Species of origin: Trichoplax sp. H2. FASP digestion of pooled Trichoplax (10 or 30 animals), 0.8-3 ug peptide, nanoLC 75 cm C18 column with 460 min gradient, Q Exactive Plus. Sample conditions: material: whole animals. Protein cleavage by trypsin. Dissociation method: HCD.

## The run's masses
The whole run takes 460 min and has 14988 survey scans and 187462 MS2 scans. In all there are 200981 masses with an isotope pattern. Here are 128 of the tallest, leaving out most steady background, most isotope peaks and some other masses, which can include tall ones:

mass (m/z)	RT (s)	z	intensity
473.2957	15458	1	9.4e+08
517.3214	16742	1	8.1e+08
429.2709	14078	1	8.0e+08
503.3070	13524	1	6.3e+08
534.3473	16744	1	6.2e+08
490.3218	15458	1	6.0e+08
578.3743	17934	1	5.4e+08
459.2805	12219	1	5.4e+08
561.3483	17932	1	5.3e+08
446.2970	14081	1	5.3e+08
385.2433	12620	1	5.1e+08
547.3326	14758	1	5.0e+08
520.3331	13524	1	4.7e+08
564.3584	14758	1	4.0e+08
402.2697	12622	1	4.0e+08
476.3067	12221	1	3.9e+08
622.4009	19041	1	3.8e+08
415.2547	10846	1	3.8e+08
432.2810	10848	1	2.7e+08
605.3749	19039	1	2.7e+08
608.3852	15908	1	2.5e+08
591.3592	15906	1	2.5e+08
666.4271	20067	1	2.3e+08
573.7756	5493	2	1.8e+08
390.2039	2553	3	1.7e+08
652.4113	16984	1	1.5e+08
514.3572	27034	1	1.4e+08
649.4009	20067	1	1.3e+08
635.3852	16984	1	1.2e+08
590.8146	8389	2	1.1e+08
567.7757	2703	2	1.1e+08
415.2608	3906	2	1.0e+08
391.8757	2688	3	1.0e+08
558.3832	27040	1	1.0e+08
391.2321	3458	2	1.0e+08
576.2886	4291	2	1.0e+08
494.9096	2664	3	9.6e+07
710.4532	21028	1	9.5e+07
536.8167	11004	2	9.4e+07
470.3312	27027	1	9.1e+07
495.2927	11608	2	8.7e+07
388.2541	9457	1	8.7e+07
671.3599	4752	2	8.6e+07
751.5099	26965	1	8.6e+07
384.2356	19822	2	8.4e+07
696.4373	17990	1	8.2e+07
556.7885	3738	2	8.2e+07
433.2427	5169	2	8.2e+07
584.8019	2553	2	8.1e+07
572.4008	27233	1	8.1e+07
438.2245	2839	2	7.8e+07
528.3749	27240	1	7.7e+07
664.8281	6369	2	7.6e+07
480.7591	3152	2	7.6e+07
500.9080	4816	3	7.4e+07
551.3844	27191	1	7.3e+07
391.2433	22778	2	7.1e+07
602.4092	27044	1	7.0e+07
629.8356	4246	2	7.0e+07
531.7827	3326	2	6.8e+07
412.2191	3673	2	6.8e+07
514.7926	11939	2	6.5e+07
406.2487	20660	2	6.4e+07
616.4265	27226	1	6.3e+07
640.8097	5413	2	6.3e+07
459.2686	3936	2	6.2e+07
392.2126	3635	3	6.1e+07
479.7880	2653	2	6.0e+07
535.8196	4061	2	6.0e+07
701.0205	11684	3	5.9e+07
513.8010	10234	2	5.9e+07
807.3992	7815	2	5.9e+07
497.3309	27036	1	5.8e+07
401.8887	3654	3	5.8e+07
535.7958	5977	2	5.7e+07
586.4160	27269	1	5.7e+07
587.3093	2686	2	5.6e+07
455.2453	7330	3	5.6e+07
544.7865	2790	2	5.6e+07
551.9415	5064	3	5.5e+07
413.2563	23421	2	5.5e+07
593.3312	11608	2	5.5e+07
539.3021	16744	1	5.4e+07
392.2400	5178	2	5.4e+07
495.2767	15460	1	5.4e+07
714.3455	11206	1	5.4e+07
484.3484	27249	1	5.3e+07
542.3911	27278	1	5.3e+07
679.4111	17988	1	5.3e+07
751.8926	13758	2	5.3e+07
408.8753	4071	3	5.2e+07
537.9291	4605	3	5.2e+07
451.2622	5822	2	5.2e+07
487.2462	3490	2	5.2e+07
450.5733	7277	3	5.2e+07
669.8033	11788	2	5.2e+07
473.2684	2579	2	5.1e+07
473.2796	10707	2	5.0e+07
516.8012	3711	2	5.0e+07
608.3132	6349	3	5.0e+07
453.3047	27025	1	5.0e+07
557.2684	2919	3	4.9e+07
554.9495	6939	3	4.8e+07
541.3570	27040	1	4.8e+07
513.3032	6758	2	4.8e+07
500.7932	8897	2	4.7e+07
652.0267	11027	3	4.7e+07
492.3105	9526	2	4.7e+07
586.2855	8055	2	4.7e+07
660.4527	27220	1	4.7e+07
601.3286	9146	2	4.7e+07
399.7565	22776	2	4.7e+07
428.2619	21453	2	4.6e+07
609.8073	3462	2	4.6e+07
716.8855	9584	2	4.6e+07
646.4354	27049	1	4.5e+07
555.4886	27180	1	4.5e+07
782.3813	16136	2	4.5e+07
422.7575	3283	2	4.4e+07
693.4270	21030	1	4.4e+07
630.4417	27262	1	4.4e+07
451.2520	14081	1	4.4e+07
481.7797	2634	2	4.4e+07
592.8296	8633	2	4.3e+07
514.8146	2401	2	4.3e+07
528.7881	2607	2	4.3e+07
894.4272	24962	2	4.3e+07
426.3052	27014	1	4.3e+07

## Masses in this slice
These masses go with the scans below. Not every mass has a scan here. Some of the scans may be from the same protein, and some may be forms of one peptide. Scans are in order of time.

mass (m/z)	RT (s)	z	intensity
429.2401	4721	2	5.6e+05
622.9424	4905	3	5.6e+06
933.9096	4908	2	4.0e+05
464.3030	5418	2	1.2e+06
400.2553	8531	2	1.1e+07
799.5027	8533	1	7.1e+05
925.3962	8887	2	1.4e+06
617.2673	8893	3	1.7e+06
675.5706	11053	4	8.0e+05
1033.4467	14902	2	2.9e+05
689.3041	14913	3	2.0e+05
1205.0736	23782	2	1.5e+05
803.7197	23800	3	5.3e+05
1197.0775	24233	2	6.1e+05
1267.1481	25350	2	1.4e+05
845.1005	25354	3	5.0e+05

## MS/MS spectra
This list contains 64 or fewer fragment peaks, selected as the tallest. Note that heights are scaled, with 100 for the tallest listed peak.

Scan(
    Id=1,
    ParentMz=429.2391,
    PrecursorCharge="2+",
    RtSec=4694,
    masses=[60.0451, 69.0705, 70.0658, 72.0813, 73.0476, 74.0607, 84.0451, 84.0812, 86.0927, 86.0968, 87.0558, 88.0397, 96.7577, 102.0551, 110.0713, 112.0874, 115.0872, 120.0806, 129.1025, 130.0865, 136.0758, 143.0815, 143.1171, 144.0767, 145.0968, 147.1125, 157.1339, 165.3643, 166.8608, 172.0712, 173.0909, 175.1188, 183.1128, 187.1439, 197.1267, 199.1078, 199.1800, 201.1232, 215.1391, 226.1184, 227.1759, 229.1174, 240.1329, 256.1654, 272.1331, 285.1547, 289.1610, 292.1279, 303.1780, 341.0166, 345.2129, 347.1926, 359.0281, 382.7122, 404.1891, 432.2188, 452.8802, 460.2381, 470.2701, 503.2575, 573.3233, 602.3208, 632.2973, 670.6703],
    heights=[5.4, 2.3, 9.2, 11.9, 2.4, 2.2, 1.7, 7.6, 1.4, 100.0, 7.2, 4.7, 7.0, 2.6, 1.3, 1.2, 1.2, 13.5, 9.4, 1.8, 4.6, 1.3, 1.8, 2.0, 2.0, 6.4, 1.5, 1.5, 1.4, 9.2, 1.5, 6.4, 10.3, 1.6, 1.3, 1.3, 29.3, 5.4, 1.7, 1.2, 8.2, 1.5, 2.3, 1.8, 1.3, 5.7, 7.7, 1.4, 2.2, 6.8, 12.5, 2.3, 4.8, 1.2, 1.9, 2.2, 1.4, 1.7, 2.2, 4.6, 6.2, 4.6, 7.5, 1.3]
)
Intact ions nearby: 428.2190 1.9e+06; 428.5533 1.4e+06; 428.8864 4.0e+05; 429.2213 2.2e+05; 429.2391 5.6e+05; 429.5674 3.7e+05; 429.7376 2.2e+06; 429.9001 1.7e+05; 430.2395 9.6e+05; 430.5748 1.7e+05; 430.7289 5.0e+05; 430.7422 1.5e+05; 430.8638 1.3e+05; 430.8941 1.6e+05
Ion assignments: 70.0658 = Imm-P, 74.0607 = Imm-T, 84.0812 = Imm-K-NH3, 86.0968 = Imm-L/I, 87.0558 = a1+, 88.0397 = Imm-D, 129.1025 = y1-H2O+, 130.0865 = y1-NH3+, 144.0767 = a2+, 147.1125 = y1+, 172.0712 = b2+, 199.1078 = int. PT, 199.1800 = int. II-CO, 201.1232 = int. ID-CO, 227.1759 = int. II, 229.1174 = int. ID, 285.1547 = b3+, 345.2129 = y3+, 460.2381 = y4+, 573.3233 = y5+
First choice: NGIIDPTK (more likely than not, 75%)
Protein: Heat shock protein 60 (TRIADDRAFT_54071, B3RR11, Trichoplax adhaerens), if the peptide is right

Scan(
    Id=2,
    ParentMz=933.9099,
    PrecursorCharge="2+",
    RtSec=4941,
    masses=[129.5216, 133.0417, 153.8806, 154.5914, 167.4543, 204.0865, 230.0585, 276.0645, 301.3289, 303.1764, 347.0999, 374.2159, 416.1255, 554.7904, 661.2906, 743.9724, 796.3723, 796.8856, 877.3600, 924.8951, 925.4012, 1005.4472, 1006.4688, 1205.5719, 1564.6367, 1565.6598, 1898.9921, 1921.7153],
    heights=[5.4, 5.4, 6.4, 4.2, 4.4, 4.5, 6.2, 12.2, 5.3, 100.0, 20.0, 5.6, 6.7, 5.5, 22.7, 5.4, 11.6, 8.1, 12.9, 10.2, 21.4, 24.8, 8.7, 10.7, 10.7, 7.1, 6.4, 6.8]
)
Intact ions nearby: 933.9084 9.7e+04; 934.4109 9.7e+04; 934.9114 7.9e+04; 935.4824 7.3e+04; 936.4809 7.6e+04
Ion assignments: 133.0417 = a1+, 276.0645 = b2+, 303.1764 = y2+, 347.0999 = b3+, 416.1255 = b4-H2O+, 661.2906 = y5+, 796.3723 = y14++, 877.3600 = y7+, 924.8951 = prec-H2O++, 925.4012 = prec-NH3++, 1005.4472 = y8+, 1205.5719 = y10+, 1564.6367 = b14+
First choice: C[Carbamidomethyl]DASLDSIKTDNEDQR (highly likely, 90%)
Protein: Heat shock protein 60 (TRIADDRAFT_54071, B3RR11, Trichoplax adhaerens)

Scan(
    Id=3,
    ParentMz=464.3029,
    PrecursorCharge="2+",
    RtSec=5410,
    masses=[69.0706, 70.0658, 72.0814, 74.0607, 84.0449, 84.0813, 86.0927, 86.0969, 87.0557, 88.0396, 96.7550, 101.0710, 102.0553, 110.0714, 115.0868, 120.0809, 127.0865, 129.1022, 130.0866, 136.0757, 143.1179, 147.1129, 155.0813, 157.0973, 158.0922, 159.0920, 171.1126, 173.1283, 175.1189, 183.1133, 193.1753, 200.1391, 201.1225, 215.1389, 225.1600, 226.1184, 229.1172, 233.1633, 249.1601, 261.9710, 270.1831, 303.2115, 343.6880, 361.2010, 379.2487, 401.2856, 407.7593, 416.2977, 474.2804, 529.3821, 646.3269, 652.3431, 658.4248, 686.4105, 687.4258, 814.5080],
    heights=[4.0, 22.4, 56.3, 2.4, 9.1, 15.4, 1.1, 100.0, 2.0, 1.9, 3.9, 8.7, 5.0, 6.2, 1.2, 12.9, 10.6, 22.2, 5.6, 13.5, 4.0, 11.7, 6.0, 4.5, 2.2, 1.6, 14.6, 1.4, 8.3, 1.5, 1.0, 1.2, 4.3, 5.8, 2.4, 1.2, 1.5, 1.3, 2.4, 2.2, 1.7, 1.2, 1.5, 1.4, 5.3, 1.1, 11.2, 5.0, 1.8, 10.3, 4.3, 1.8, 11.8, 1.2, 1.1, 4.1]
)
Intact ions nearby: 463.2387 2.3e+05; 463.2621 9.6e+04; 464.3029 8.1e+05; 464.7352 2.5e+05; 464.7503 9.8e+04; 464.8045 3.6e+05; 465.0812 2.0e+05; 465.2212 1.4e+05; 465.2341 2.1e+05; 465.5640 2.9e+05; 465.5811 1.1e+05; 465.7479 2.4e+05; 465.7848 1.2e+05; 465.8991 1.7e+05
Ion assignments: 72.0814 = Imm-V, 84.0449 = Imm-E-H2O, 84.0813 = Imm-K-NH3, 86.0969 = Imm-L/I, 102.0553 = Imm-E, 129.1022 = y1-H2O+, 130.0866 = y1-NH3+, 143.1179 = a2+, 147.1129 = y1+, 157.0973 = int. GV, 171.1126 = b2+, 201.1225 = int. VE-CO, 229.1172 = int. VE, 270.1831 = b3+, 303.2115 = y2+, 379.2487 = y6++, 407.7593 = y7++, 416.2977 = y3+, 529.3821 = y4+, 658.4248 = y5+, 814.5080 = y7+
First choice: IGVEIIRK (almost certain, 99%)
Protein: Heat shock protein 60 (TRIADDRAFT_54071, B3RR11, Trichoplax adhaerens)

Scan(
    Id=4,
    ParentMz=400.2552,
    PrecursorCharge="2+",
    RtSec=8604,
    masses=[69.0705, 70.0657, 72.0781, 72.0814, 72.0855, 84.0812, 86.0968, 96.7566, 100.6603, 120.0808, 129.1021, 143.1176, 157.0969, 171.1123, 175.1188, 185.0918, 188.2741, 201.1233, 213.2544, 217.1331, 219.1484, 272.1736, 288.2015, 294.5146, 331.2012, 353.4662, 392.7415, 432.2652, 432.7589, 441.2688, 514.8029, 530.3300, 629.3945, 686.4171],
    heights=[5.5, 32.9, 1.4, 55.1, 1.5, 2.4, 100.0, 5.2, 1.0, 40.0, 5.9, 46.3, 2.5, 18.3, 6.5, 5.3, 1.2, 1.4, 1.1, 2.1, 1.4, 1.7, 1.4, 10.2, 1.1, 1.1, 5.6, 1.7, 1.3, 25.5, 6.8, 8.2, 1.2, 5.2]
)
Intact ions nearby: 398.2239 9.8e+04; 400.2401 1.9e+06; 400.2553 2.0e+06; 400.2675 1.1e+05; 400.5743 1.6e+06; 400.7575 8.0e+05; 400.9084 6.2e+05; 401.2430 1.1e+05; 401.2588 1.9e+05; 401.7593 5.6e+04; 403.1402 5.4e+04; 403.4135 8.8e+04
Against scan 3, the neutral mass is about 128.10 Da lighter. Recurring here: scan 3's b2+. Shifted by that mass: scan 3's y2+ to 175.1188 (y1+ here), y3+ to 288.2015 (y2+ here), y5+ to 530.3300 (y4+ here), y7+ to 686.4171 (y6+ here).
Ion assignments: 72.0814 = Imm-V, 86.0968 = Imm-L/I, 129.1021 = int. GV-CO, 143.1176 = a2+, 157.0969 = int. GV, 171.1123 = b2+, 175.1188 = y1+, 288.2015 = y2+, 530.3300 = y4+, 629.3945 = y5+, 686.4171 = y6+
First choice: IGVEIIR (highly likely, 95%)
Protein: Heat shock protein 60 (TRIADDRAFT_54071, B3RR11, Trichoplax adhaerens)

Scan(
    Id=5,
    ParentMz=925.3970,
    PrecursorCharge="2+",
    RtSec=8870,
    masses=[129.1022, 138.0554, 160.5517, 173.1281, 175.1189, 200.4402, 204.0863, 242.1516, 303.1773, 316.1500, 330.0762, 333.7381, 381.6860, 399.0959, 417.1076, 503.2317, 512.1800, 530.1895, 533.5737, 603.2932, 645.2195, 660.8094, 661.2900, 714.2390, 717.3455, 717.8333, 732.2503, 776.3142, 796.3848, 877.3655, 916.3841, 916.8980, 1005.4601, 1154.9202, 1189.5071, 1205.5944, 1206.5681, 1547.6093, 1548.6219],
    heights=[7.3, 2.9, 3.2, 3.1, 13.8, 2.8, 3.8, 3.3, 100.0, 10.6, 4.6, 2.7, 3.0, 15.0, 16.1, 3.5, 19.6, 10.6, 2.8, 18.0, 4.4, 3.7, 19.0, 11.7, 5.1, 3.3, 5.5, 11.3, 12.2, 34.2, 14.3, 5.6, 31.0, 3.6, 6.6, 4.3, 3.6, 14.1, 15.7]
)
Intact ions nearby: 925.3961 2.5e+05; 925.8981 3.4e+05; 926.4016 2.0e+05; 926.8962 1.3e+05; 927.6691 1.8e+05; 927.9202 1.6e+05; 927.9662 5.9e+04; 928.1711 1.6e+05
Relative to scan 2, this peptide measures about 17.03 Da lighter. The peaks in common include that scan's y2+, y5+, y7+, y8+ and y14++. Shifted by that mass: that scan's b3+ to 330.0762, b14+ to 1547.6093.
Ion assignments: 175.1189 = y1+, 303.1773 = y2+, 316.1500 = int. SLD, 330.0762 = b3+, 399.0959 = b4-H2O+, 417.1076 = b4+, 503.2317 = y8++, 512.1800 = b5-H2O+, 530.1895 = b5+, 603.2932 = y10++, 645.2195 = b6+, 660.8094 = y11++, 661.2900 = y5+, 714.2390 = b7-H2O+, 717.3455 = y12++, 732.2503 = b7+, 776.3142 = y6+, 796.3848 = y14++, 877.3655 = y7+, 916.3841 = prec-H2O++, 1005.4601 = y8+, 1189.5071 = b11+, 1547.6093 = b14+, 1548.6219 = b14+ isotope
First choice: C[Pyro-carbamidomethyl]DASLDSIKTDNEDQR (more likely than not, 75%)
Protein: Heat shock protein 60 (TRIADDRAFT_54071, B3RR11, Trichoplax adhaerens), if the peptide is right

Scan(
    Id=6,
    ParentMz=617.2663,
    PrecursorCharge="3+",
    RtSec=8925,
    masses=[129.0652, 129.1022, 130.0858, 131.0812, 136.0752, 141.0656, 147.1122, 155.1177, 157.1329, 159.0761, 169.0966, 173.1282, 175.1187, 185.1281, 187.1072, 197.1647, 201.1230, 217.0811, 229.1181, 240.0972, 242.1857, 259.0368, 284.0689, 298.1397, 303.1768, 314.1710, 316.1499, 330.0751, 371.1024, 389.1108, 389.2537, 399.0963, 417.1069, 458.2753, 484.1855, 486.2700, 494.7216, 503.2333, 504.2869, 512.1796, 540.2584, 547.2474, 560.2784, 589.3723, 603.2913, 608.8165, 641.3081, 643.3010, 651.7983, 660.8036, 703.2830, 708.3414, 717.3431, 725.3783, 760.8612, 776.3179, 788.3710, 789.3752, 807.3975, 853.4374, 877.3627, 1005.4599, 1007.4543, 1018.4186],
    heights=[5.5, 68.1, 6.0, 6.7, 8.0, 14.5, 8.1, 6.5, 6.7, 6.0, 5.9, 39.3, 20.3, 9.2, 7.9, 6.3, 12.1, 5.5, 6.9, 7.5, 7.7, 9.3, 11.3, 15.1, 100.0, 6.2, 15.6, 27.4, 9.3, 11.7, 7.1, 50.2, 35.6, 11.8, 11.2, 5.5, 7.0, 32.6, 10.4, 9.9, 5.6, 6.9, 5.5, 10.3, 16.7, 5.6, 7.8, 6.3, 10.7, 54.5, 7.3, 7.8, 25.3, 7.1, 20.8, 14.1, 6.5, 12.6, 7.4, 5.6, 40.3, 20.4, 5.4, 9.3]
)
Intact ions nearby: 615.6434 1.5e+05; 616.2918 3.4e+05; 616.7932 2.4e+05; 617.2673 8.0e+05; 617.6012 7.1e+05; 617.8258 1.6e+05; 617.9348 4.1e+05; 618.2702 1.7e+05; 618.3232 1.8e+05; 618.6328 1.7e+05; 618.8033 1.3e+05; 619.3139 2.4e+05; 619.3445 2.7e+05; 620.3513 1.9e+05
Relative to scan 2, the neutral mass is about 17.03 Da lighter. Recurring here: that scan's y2+, y7+ and y8+. Moved by the same mass: scan 2's b2+ to 259.0368, b3+ to 330.0751.
Ion assignments: 131.0812 = int. AS-CO, 141.0656 = int. AS-H2O, 159.0761 = int. AS, 173.1282 = int. SL-CO, 175.1187 = y1+, 201.1230 = int. SL, 217.0811 = int. TD, 229.1181 = int. LD, 242.1857 = int. IK, 259.0368 = b2+, 298.1397 = int. SLD-H2O, 303.1768 = y2+, 316.1499 = int. SLD, 330.0751 = b3+, 389.1108 = a4+, 399.0963 = b4-H2O+, 417.1069 = b4+, 494.7216 = y8-NH3++, 503.2333 = y8++, 512.1796 = b5-H2O+, 547.2474 = y4+, 603.2913 = y10++, 651.7983 = y11-H2O++, 660.8036 = y11++, 708.3414 = y12-H2O++, 717.3431 = y12++, 760.8612 = y13++, 776.3179 = y6+, 877.3627 = y7+, 1005.4599 = y8+
First choice: C[Pyro-carbamidomethyl]DASLDSIKTDNEDQR (more likely than not, 75%)
Protein: Heat shock protein 60 (TRIADDRAFT_54071, B3RR11, Trichoplax adhaerens), if the peptide is right

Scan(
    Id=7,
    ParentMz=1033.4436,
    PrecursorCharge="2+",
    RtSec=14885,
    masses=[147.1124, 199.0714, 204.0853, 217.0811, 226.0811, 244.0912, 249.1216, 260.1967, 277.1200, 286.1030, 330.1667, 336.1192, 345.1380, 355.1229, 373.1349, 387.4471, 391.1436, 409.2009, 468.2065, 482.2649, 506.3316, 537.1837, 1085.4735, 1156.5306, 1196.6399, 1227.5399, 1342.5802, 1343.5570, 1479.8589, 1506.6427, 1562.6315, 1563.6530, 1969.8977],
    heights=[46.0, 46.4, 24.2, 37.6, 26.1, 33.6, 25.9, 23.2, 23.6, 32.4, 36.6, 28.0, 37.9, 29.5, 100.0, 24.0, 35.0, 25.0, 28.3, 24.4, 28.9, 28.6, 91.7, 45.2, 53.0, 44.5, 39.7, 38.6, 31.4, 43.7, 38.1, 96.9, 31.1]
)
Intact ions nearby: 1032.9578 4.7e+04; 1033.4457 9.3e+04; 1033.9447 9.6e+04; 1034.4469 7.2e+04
Ion assignments: 147.1124 = y1+, 244.0912 = b3-H2O+, 330.1667 = int. SEI, 336.1192 = int. GYD, 345.1380 = int. DAAS, 373.1349 = b4-H2O+, 391.1436 = b4+, 409.2009 = y3+, 1085.4735 = y9+, 1156.5306 = y10+, 1227.5399 = y11+, 1342.5802 = y12+, 1562.6315 = y14+
First choice: SSSEIGYDAASNNFVDMMK (highly likely, 90%)
Protein: Heat shock protein 60 (TRIADDRAFT_54071, B3RR11, Trichoplax adhaerens)

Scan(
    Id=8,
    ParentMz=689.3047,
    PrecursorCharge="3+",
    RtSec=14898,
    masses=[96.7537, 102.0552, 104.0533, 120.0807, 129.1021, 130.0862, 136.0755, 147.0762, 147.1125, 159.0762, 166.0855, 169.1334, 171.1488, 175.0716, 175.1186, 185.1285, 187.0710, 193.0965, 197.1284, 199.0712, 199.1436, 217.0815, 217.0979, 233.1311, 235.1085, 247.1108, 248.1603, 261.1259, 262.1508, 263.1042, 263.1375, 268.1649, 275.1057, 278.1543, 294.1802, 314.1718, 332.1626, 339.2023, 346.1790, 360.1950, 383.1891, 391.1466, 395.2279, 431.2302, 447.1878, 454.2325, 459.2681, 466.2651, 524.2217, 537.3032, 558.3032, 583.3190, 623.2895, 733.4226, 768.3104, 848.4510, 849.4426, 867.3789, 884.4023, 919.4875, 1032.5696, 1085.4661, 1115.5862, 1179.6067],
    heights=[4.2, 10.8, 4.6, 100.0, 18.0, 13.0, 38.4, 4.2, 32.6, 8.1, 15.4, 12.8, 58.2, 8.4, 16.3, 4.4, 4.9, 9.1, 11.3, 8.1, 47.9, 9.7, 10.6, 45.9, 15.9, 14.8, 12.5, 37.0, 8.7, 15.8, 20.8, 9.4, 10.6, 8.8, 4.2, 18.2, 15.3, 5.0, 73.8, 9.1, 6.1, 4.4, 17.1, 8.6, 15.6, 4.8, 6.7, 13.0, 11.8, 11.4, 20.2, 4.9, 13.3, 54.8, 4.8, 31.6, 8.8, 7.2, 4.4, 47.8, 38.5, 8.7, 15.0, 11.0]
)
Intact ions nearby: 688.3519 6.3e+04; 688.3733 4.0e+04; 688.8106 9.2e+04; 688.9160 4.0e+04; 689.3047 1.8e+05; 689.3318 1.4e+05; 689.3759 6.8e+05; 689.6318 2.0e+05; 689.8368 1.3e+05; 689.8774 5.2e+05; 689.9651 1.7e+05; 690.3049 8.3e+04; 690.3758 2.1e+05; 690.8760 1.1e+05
Ion assignments: 102.0552 = Imm-E, 104.0533 = Imm-M, 120.0807 = Imm-F, 129.1021 = y1-H2O+, 130.0862 = y1-NH3+, 136.0755 = Imm-Y, 147.0762 = a2+, 147.1125 = y1+, 175.0716 = b2+, 261.1259 = y2-NH3+, 278.1543 = y2+, 391.1466 = b4+, 524.2217 = y4+, 623.2895 = y5+, 867.3789 = y7-NH3+, 884.4023 = y7+
First choice: SSSEIGYDAASNNFVDMMK (highly likely, 90%)
Protein: Heat shock protein 60 (TRIADDRAFT_54071, B3RR11, Trichoplax adhaerens)
Probably mixed in: VVM[Oxidation]LADPVAAFTK (2+), giving 199.1436 = b2+, 248.1603 = y2+, 346.1790 = b3+, 395.2279 = y3+, 466.2651 = y4+, 537.3032 = y5+, 733.4226 = y7+, 848.4510 = y8+, 919.4875 = y9+, 1032.5696 = y10+, 1179.6067 = y11+

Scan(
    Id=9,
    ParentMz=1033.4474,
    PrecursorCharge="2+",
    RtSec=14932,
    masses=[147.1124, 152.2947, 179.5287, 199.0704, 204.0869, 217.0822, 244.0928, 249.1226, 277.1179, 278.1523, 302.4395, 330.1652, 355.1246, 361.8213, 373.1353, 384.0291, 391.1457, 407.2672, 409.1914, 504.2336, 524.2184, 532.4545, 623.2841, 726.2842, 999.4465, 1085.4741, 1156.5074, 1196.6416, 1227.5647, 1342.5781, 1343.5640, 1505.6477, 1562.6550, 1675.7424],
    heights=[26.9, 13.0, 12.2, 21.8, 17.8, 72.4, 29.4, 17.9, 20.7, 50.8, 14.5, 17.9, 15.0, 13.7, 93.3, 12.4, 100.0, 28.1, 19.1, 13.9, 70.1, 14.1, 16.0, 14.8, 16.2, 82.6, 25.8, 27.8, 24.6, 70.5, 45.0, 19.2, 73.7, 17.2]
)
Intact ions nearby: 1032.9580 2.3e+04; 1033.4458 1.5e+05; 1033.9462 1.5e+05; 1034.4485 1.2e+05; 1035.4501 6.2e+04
The same precursor as scan 7. The peaks in common include scan 7's b4+, y1+, y3+, y9+, y10+, y12+ and y14+.
Ion assignments: 147.1124 = y1+, 199.0704 = int. SE-H2O, 217.0822 = int. SE, 244.0928 = b3-H2O+, 278.1523 = y2+, 330.1652 = int. SEI, 373.1353 = b4-H2O+, 391.1457 = b4+, 409.1914 = y3+, 504.2336 = b5+, 524.2184 = y4+, 623.2841 = y5+, 1085.4741 = y9+, 1156.5074 = y10+, 1342.5781 = y12+, 1505.6477 = y13+, 1562.6550 = y14+, 1675.7424 = y15+
First choice: SSSEIGYDAASNNFVDMMK (almost certain, 99%)
Protein: Heat shock protein 60 (TRIADDRAFT_54071, B3RR11, Trichoplax adhaerens)

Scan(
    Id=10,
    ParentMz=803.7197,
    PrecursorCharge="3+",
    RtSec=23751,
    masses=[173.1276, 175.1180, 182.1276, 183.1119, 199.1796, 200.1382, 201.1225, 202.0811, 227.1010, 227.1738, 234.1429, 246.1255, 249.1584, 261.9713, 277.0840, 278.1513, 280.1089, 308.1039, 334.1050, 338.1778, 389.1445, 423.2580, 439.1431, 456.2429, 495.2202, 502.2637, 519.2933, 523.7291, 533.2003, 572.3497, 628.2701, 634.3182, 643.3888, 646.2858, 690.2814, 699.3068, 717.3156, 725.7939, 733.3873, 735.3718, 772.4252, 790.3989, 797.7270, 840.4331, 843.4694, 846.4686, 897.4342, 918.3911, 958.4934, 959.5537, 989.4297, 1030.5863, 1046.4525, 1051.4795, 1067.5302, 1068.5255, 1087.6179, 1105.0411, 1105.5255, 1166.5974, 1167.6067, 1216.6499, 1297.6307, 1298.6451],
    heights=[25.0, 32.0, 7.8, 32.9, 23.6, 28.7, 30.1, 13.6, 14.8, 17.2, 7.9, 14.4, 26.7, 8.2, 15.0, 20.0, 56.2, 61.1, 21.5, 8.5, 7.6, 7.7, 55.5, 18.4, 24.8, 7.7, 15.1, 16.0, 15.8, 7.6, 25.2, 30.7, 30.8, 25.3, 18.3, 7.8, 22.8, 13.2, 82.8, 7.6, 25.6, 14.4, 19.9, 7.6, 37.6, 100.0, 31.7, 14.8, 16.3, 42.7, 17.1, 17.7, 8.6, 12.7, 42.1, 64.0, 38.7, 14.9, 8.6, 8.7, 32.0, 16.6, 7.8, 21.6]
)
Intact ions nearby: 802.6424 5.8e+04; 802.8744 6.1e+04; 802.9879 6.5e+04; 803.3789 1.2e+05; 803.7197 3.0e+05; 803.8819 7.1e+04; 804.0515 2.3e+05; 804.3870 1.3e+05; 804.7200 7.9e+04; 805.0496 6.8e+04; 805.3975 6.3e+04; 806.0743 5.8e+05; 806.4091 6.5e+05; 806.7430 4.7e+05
Ion assignments: 278.1513 = y2+, 334.1050 = int. GM[Oxidation]E, 456.2429 = int. IVDQ, 502.2637 = y4-NH3+, 519.2933 = y4+, 533.2003 = b5+, 628.2701 = b6-H2O+, 634.3182 = y5+, 646.2858 = b6+, 699.3068 = b7-H2O+, 717.3156 = b7+, 733.3873 = y6+, 846.4686 = y7+, 918.3911 = b9+, 959.5537 = y8+, 989.4297 = b10+, 1030.5863 = y9+, 1046.4525 = b11+, 1087.6179 = y10+, 1216.6499 = y11+
First choice: SPC[Carbamidomethyl]STIASNAGM[Oxidation]EGAIIVDQIMK (almost certain, 98%)
Protein: Heat shock protein 60 (TRIADDRAFT_54071, B3RR11, Trichoplax adhaerens)

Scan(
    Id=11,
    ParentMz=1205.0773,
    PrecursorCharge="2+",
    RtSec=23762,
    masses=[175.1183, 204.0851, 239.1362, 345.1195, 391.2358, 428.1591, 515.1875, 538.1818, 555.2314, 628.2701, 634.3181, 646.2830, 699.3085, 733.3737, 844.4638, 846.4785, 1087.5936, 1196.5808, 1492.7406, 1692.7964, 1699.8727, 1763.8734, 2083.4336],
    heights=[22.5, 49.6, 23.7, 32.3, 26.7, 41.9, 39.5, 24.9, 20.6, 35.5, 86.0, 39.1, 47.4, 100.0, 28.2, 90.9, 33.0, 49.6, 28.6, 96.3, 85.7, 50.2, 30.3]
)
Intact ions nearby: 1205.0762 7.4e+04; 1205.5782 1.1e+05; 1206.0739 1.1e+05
The same neutral mass as scan 10, in a different charge state and at about the same time. Recurring here: scan 10's b6+, y5+, y6+, y7+ and y10+.
Ion assignments: 345.1195 = b3+, 391.2358 = y3+, 515.1875 = b5-H2O+, 628.2701 = b6-H2O+, 634.3181 = y5+, 646.2830 = b6+, 699.3085 = b7-H2O+, 733.3737 = y6+, 846.4785 = y7+, 1087.5936 = y10+, 1196.5808 = prec-NH3++, 1692.7964 = y16+, 1763.8734 = y17+
First choice: SPC[Carbamidomethyl]STIASNAGM[Oxidation]EGAIIVDQIMK (highly likely, 90%)
Protein: Heat shock protein 60 (TRIADDRAFT_54071, B3RR11, Trichoplax adhaerens)

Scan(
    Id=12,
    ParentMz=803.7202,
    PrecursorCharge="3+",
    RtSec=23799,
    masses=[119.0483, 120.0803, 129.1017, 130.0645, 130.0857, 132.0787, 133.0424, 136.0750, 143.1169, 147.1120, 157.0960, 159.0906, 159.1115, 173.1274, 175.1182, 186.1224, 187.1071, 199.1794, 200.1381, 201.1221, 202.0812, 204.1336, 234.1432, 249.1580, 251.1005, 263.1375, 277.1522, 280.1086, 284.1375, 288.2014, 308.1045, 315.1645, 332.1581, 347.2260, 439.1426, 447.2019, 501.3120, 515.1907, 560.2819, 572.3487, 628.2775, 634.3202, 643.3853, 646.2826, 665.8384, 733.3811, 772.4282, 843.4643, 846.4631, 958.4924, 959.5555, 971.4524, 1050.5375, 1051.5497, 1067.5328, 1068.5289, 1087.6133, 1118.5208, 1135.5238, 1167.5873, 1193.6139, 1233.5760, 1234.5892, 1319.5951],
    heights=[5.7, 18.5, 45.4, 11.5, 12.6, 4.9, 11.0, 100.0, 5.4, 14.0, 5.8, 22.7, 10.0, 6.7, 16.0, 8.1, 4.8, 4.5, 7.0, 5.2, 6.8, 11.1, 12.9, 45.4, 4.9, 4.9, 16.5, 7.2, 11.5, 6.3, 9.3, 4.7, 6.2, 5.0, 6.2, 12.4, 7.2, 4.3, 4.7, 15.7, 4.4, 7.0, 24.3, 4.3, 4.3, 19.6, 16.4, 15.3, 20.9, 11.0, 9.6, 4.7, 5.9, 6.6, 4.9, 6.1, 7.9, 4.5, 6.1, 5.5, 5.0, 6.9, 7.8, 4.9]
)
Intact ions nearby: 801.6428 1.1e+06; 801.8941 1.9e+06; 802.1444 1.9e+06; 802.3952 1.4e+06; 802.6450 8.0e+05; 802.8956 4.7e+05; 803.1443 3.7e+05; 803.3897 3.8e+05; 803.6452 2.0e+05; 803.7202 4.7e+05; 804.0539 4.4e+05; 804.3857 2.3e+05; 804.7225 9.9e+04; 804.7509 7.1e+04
Same neutral mass as scan 11, in a different charge state. Shared peaks include scan 11's b6+, y5+, y6+, y7+ and y10+.
Ion assignments: 129.1017 = y1-H2O+, 130.0857 = y1-NH3+, 133.0424 = Imm-C(cam), 147.1120 = y1+, 157.0960 = a2+, 515.1907 = b5-H2O+, 628.2775 = b6-H2O+, 634.3202 = y5+, 646.2826 = b6+, 733.3811 = y6+, 846.4631 = y7+, 959.5555 = y8+, 1087.6133 = y10+
First choice: SPC[Carbamidomethyl]STIASNAGM[Oxidation]EGAIIVDQIMK (highly likely, 90%)
Protein: Heat shock protein 60 (TRIADDRAFT_54071, B3RR11, Trichoplax adhaerens)

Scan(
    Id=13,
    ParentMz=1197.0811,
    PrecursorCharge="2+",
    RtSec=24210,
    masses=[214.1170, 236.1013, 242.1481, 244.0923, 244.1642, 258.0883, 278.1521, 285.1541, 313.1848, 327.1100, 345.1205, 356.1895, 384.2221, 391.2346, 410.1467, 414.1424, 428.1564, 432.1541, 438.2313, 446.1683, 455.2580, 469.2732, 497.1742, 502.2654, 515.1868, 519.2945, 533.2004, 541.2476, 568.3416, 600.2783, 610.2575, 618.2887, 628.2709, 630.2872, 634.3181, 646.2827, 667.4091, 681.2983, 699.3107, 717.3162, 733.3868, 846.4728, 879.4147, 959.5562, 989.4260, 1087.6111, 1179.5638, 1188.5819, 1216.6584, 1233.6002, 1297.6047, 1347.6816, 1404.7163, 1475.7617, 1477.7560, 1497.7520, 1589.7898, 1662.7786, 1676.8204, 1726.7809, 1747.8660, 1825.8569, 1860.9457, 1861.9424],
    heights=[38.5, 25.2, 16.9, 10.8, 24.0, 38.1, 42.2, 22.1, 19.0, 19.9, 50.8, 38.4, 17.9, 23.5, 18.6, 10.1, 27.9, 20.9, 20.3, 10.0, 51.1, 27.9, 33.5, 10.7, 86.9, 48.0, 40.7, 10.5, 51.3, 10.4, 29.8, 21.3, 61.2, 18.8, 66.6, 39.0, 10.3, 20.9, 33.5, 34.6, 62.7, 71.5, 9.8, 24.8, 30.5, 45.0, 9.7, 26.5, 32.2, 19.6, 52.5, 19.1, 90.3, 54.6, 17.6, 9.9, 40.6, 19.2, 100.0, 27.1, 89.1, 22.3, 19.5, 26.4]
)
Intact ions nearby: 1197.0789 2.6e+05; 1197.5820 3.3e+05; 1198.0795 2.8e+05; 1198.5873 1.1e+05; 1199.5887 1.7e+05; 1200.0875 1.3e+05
Compared with scan 10, this peptide measures about 15.99 Da lighter. The peaks in common include that scan's y2+, y4+, y5+, y6+, y7+, y8+, y10+ and y11+.
Ion assignments: 242.1481 = int. QI, 244.0923 = int. DQ, 258.0883 = int. PC[Carbamidomethyl], 278.1521 = y2+, 327.1100 = b3-H2O+, 345.1205 = b3+, 391.2346 = y3+, 414.1424 = b4-H2O+, 432.1541 = b4+, 446.1683 = int. PC[Carbamidomethyl]ST, 502.2654 = y4-NH3+, 515.1868 = b5-H2O+, 519.2945 = y4+, 533.2004 = b5+, 618.2887 = a6+, 628.2709 = b6-H2O+, 630.2872 = int. PC[Carbamidomethyl]STIA, 634.3181 = y5+, 646.2827 = b6+, 699.3107 = b7-H2O+, 717.3162 = b7+, 733.3868 = y6+, 846.4728 = y7+, 959.5562 = y8+, 989.4260 = b10+, 1087.6111 = y10+, 1216.6584 = y11+, 1347.6816 = y12+, 1404.7163 = y13+, 1475.7617 = y14+, 1589.7898 = y15+, 1676.8204 = y16+, 1747.8660 = y17+, 1860.9457 = y18+, 1861.9424 = y18+ isotope
First choice: SPC[Carbamidomethyl]STIASNAGMEGAIIVDQIMK (almost certain, 99%)
Protein: Heat shock protein 60 (TRIADDRAFT_54071, B3RR11, Trichoplax adhaerens)

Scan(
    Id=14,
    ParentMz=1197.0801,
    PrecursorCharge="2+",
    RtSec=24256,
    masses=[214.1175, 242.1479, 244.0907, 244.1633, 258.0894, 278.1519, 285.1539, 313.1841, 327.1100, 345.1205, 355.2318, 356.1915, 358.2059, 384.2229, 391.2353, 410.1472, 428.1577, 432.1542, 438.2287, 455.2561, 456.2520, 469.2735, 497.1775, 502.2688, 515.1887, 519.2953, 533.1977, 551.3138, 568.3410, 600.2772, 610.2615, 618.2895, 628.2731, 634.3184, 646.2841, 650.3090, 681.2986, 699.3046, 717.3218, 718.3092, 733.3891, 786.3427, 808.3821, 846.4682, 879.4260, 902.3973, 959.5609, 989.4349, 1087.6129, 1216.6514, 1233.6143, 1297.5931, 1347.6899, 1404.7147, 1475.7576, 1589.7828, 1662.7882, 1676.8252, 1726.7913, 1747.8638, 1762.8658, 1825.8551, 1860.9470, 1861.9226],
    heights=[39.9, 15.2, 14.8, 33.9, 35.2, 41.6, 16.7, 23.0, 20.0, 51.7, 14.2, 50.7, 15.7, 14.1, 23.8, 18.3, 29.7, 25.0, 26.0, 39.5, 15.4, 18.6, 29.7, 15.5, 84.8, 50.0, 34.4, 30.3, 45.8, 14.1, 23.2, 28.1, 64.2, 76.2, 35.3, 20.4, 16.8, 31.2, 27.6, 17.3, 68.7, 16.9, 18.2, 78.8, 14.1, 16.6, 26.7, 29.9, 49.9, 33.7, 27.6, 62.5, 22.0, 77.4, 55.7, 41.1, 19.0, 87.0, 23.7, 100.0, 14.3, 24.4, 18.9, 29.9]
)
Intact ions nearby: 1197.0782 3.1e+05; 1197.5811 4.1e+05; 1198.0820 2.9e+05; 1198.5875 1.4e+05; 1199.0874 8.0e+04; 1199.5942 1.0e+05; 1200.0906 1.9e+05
The same precursor as scan 13. Shared peaks include scan 13's y11+, y12+, y13+, y14+, y15+, y16+, y17+ and y18+.
Ion assignments: 242.1479 = int. QI, 244.0907 = int. DQ, 258.0894 = int. PC[Carbamidomethyl], 278.1519 = y2+, 327.1100 = b3-H2O+, 345.1205 = b3+, 355.2318 = int. GAII, 391.2353 = y3+, 432.1542 = b4+, 502.2688 = y4-NH3+, 515.1887 = b5-H2O+, 519.2953 = y4+, 533.1977 = b5+, 618.2895 = a6+, 628.2731 = b6-H2O+, 634.3184 = y5+, 646.2841 = b6+, 699.3046 = b7-H2O+, 717.3218 = b7+, 733.3891 = y6+, 786.3427 = b8-H2O+, 846.4682 = y7+, 959.5609 = y8+, 989.4349 = b10+, 1087.6129 = y10+, 1216.6514 = y11+, 1347.6899 = y12+, 1404.7147 = y13+, 1475.7576 = y14+, 1589.7828 = y15+, 1676.8252 = y16+, 1747.8638 = y17+, 1860.9470 = y18+
First choice: SPC[Carbamidomethyl]STIASNAGMEGAIIVDQIMK (almost certain, 99%)
Protein: Heat shock protein 60 (TRIADDRAFT_54071, B3RR11, Trichoplax adhaerens)

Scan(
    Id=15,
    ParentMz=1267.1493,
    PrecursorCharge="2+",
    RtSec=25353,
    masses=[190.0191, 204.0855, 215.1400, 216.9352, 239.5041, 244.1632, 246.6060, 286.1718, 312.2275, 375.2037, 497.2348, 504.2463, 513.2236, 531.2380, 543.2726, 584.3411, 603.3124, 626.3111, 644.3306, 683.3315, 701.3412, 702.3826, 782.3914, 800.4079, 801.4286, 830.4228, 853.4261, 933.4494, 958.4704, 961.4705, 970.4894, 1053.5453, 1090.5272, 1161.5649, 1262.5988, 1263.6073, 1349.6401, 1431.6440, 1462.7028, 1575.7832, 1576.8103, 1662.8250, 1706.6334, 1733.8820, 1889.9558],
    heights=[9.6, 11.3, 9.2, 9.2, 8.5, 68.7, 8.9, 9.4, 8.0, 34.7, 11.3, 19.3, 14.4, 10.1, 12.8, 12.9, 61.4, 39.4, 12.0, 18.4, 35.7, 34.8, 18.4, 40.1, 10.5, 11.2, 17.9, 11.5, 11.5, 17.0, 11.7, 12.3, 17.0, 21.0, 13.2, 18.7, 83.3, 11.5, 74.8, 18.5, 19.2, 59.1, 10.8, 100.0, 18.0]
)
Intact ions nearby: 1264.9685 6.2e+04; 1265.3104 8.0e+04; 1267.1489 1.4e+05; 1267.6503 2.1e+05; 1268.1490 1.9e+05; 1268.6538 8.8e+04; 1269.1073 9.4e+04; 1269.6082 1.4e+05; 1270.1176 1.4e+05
Ion assignments: 244.1632 = y2+, 286.1718 = b3+, 375.2037 = y3+, 504.2463 = y4+, 603.3124 = y5+, 626.3111 = b7-H2O+, 644.3306 = b7+, 683.3315 = b8-H2O+, 701.3412 = b8+, 702.3826 = y6+, 782.3914 = b9-H2O+, 800.4079 = b9+, 853.4261 = b10-H2O+, 958.4704 = b11+, 961.4705 = y8+, 1053.5453 = b12-H2O+, 1090.5272 = y9+, 1161.5649 = y10+, 1262.5988 = y11+, 1263.6073 = y11+ isotope, 1349.6401 = y12+, 1462.7028 = y13+, 1575.7832 = y14+, 1662.8250 = y15+, 1733.8820 = y16+, 1889.9558 = y18+
First choice: TAITDAAGVASLLSTAEC[Carbamidomethyl]VVVEMPK (almost certain, 99%)
Protein: Heat shock protein 60 (TRIADDRAFT_54071, B3RR11, Trichoplax adhaerens)

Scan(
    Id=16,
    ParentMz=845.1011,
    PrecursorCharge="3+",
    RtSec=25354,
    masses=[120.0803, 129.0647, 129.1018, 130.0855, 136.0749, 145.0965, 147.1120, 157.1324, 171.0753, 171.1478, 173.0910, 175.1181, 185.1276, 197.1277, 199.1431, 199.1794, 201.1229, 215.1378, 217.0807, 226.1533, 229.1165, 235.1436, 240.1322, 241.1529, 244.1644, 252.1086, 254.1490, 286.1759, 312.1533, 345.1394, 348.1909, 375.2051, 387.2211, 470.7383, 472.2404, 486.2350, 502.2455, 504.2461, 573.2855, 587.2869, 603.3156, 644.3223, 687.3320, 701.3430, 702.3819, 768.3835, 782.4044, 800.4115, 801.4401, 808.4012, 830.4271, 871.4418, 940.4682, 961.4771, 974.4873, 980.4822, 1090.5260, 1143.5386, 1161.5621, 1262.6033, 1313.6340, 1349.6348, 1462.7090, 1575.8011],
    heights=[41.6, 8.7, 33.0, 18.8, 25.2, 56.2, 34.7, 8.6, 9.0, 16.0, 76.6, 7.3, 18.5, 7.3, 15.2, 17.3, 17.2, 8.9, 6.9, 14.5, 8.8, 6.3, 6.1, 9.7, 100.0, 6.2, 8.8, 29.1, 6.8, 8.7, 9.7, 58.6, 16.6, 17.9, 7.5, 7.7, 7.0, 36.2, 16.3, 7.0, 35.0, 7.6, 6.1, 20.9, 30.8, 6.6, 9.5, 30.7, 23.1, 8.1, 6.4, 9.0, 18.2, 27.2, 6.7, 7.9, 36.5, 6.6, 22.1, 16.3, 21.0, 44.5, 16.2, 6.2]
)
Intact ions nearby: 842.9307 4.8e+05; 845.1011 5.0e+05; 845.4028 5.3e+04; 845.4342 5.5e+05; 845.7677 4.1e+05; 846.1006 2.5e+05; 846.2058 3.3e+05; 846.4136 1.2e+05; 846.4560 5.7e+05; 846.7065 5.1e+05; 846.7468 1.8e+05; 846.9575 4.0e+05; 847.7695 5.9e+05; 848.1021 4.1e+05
The same neutral mass as scan 15, in a different charge state and at about the same time. The peaks in common include that scan's y6+, y8+, y9+, y10+, y11+, y12+, y13+ and y14+.
Ion assignments: 129.0647 = int. AG, 129.1018 = y1-H2O+, 130.0855 = y1-NH3+, 145.0965 = a2+, 147.1120 = y1+, 157.1324 = int. AI-CO, 171.1478 = int. VV-CO, 173.0910 = b2+, 185.1276 = int. AI, 197.1277 = int. IT-H2O, 199.1431 = int. VV, 201.1229 = int. SL, 215.1378 = int. IT, 217.0807 = int. TD, 226.1533 = y2-H2O+, 229.1165 = int. VE, 244.1644 = y2+, 286.1759 = b3+, 375.2051 = y3+, 387.2211 = b4+, 472.2404 = y8-H2O++, 486.2350 = y4-H2O+, 502.2455 = b5+, 504.2461 = y4+, 573.2855 = b6+, 603.3156 = y5+, 644.3223 = b7+, 701.3430 = b8+, 702.3819 = y6+, 782.4044 = b9-H2O+, 800.4115 = b9+, 801.4401 = y7+, 871.4418 = b10+, 940.4682 = b11-H2O+, 961.4771 = y8+, 1090.5260 = y9+, 1143.5386 = y10-H2O+, 1161.5621 = y10+, 1262.6033 = y11+, 1349.6348 = y12+, 1462.7090 = y13+, 1575.8011 = y14+
First choice: TAITDAAGVASLLSTAEC[Carbamidomethyl]VVVEMPK (almost certain, 99%)
Protein: Heat shock protein 60 (TRIADDRAFT_54071, B3RR11, Trichoplax adhaerens)

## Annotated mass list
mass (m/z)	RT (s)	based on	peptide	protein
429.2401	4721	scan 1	NGIIDPTK (uncertain)	Heat shock protein 60 (B3RR11), if the peptide is right
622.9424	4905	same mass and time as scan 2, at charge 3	C[Carbamidomethyl]DASLDSIKTDNEDQR	Heat shock protein 60 (B3RR11)
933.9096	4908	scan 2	C[Carbamidomethyl]DASLDSIKTDNEDQR	Heat shock protein 60 (B3RR11)
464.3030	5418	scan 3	IGVEIIRK	Heat shock protein 60 (B3RR11)
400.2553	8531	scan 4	IGVEIIR	Heat shock protein 60 (B3RR11)
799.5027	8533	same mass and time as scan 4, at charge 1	IGVEIIR	Heat shock protein 60 (B3RR11)
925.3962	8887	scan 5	C[Pyro-carbamidomethyl]DASLDSIKTDNEDQR (uncertain)	Heat shock protein 60 (B3RR11), if the peptide is right
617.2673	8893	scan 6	C[Pyro-carbamidomethyl]DASLDSIKTDNEDQR (uncertain)	Heat shock protein 60 (B3RR11), if the peptide is right
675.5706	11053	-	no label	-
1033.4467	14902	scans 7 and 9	SSSEIGYDAASNNFVDMMK	Heat shock protein 60 (B3RR11)
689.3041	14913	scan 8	SSSEIGYDAASNNFVDMMK	Heat shock protein 60 (B3RR11)
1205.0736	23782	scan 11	SPC[Carbamidomethyl]STIASNAGM[Oxidation]EGAIIVDQIMK	Heat shock protein 60 (B3RR11)
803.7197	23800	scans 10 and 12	SPC[Carbamidomethyl]STIASNAGM[Oxidation]EGAIIVDQIMK	Heat shock protein 60 (B3RR11)
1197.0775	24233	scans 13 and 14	SPC[Carbamidomethyl]STIASNAGMEGAIIVDQIMK	Heat shock protein 60 (B3RR11)
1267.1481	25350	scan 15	TAITDAAGVASLLSTAEC[Carbamidomethyl]VVVEMPK	Heat shock protein 60 (B3RR11)
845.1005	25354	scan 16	TAITDAAGVASLLSTAEC[Carbamidomethyl]VVVEMPK	Heat shock protein 60 (B3RR11)

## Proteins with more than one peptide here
- Scans 2, 3, 4, 7, 8, 9, 10, 11, 12, 13, 14, 15 and 16: 6 peptides of Heat shock protein 60 (TRIADDRAFT_54071, B3RR11, Trichoplax adhaerens). These scans cover residues 448-471, 475-516 and 528-552 of its 578 residues. Scans 1, 5 and 6 may belong here too.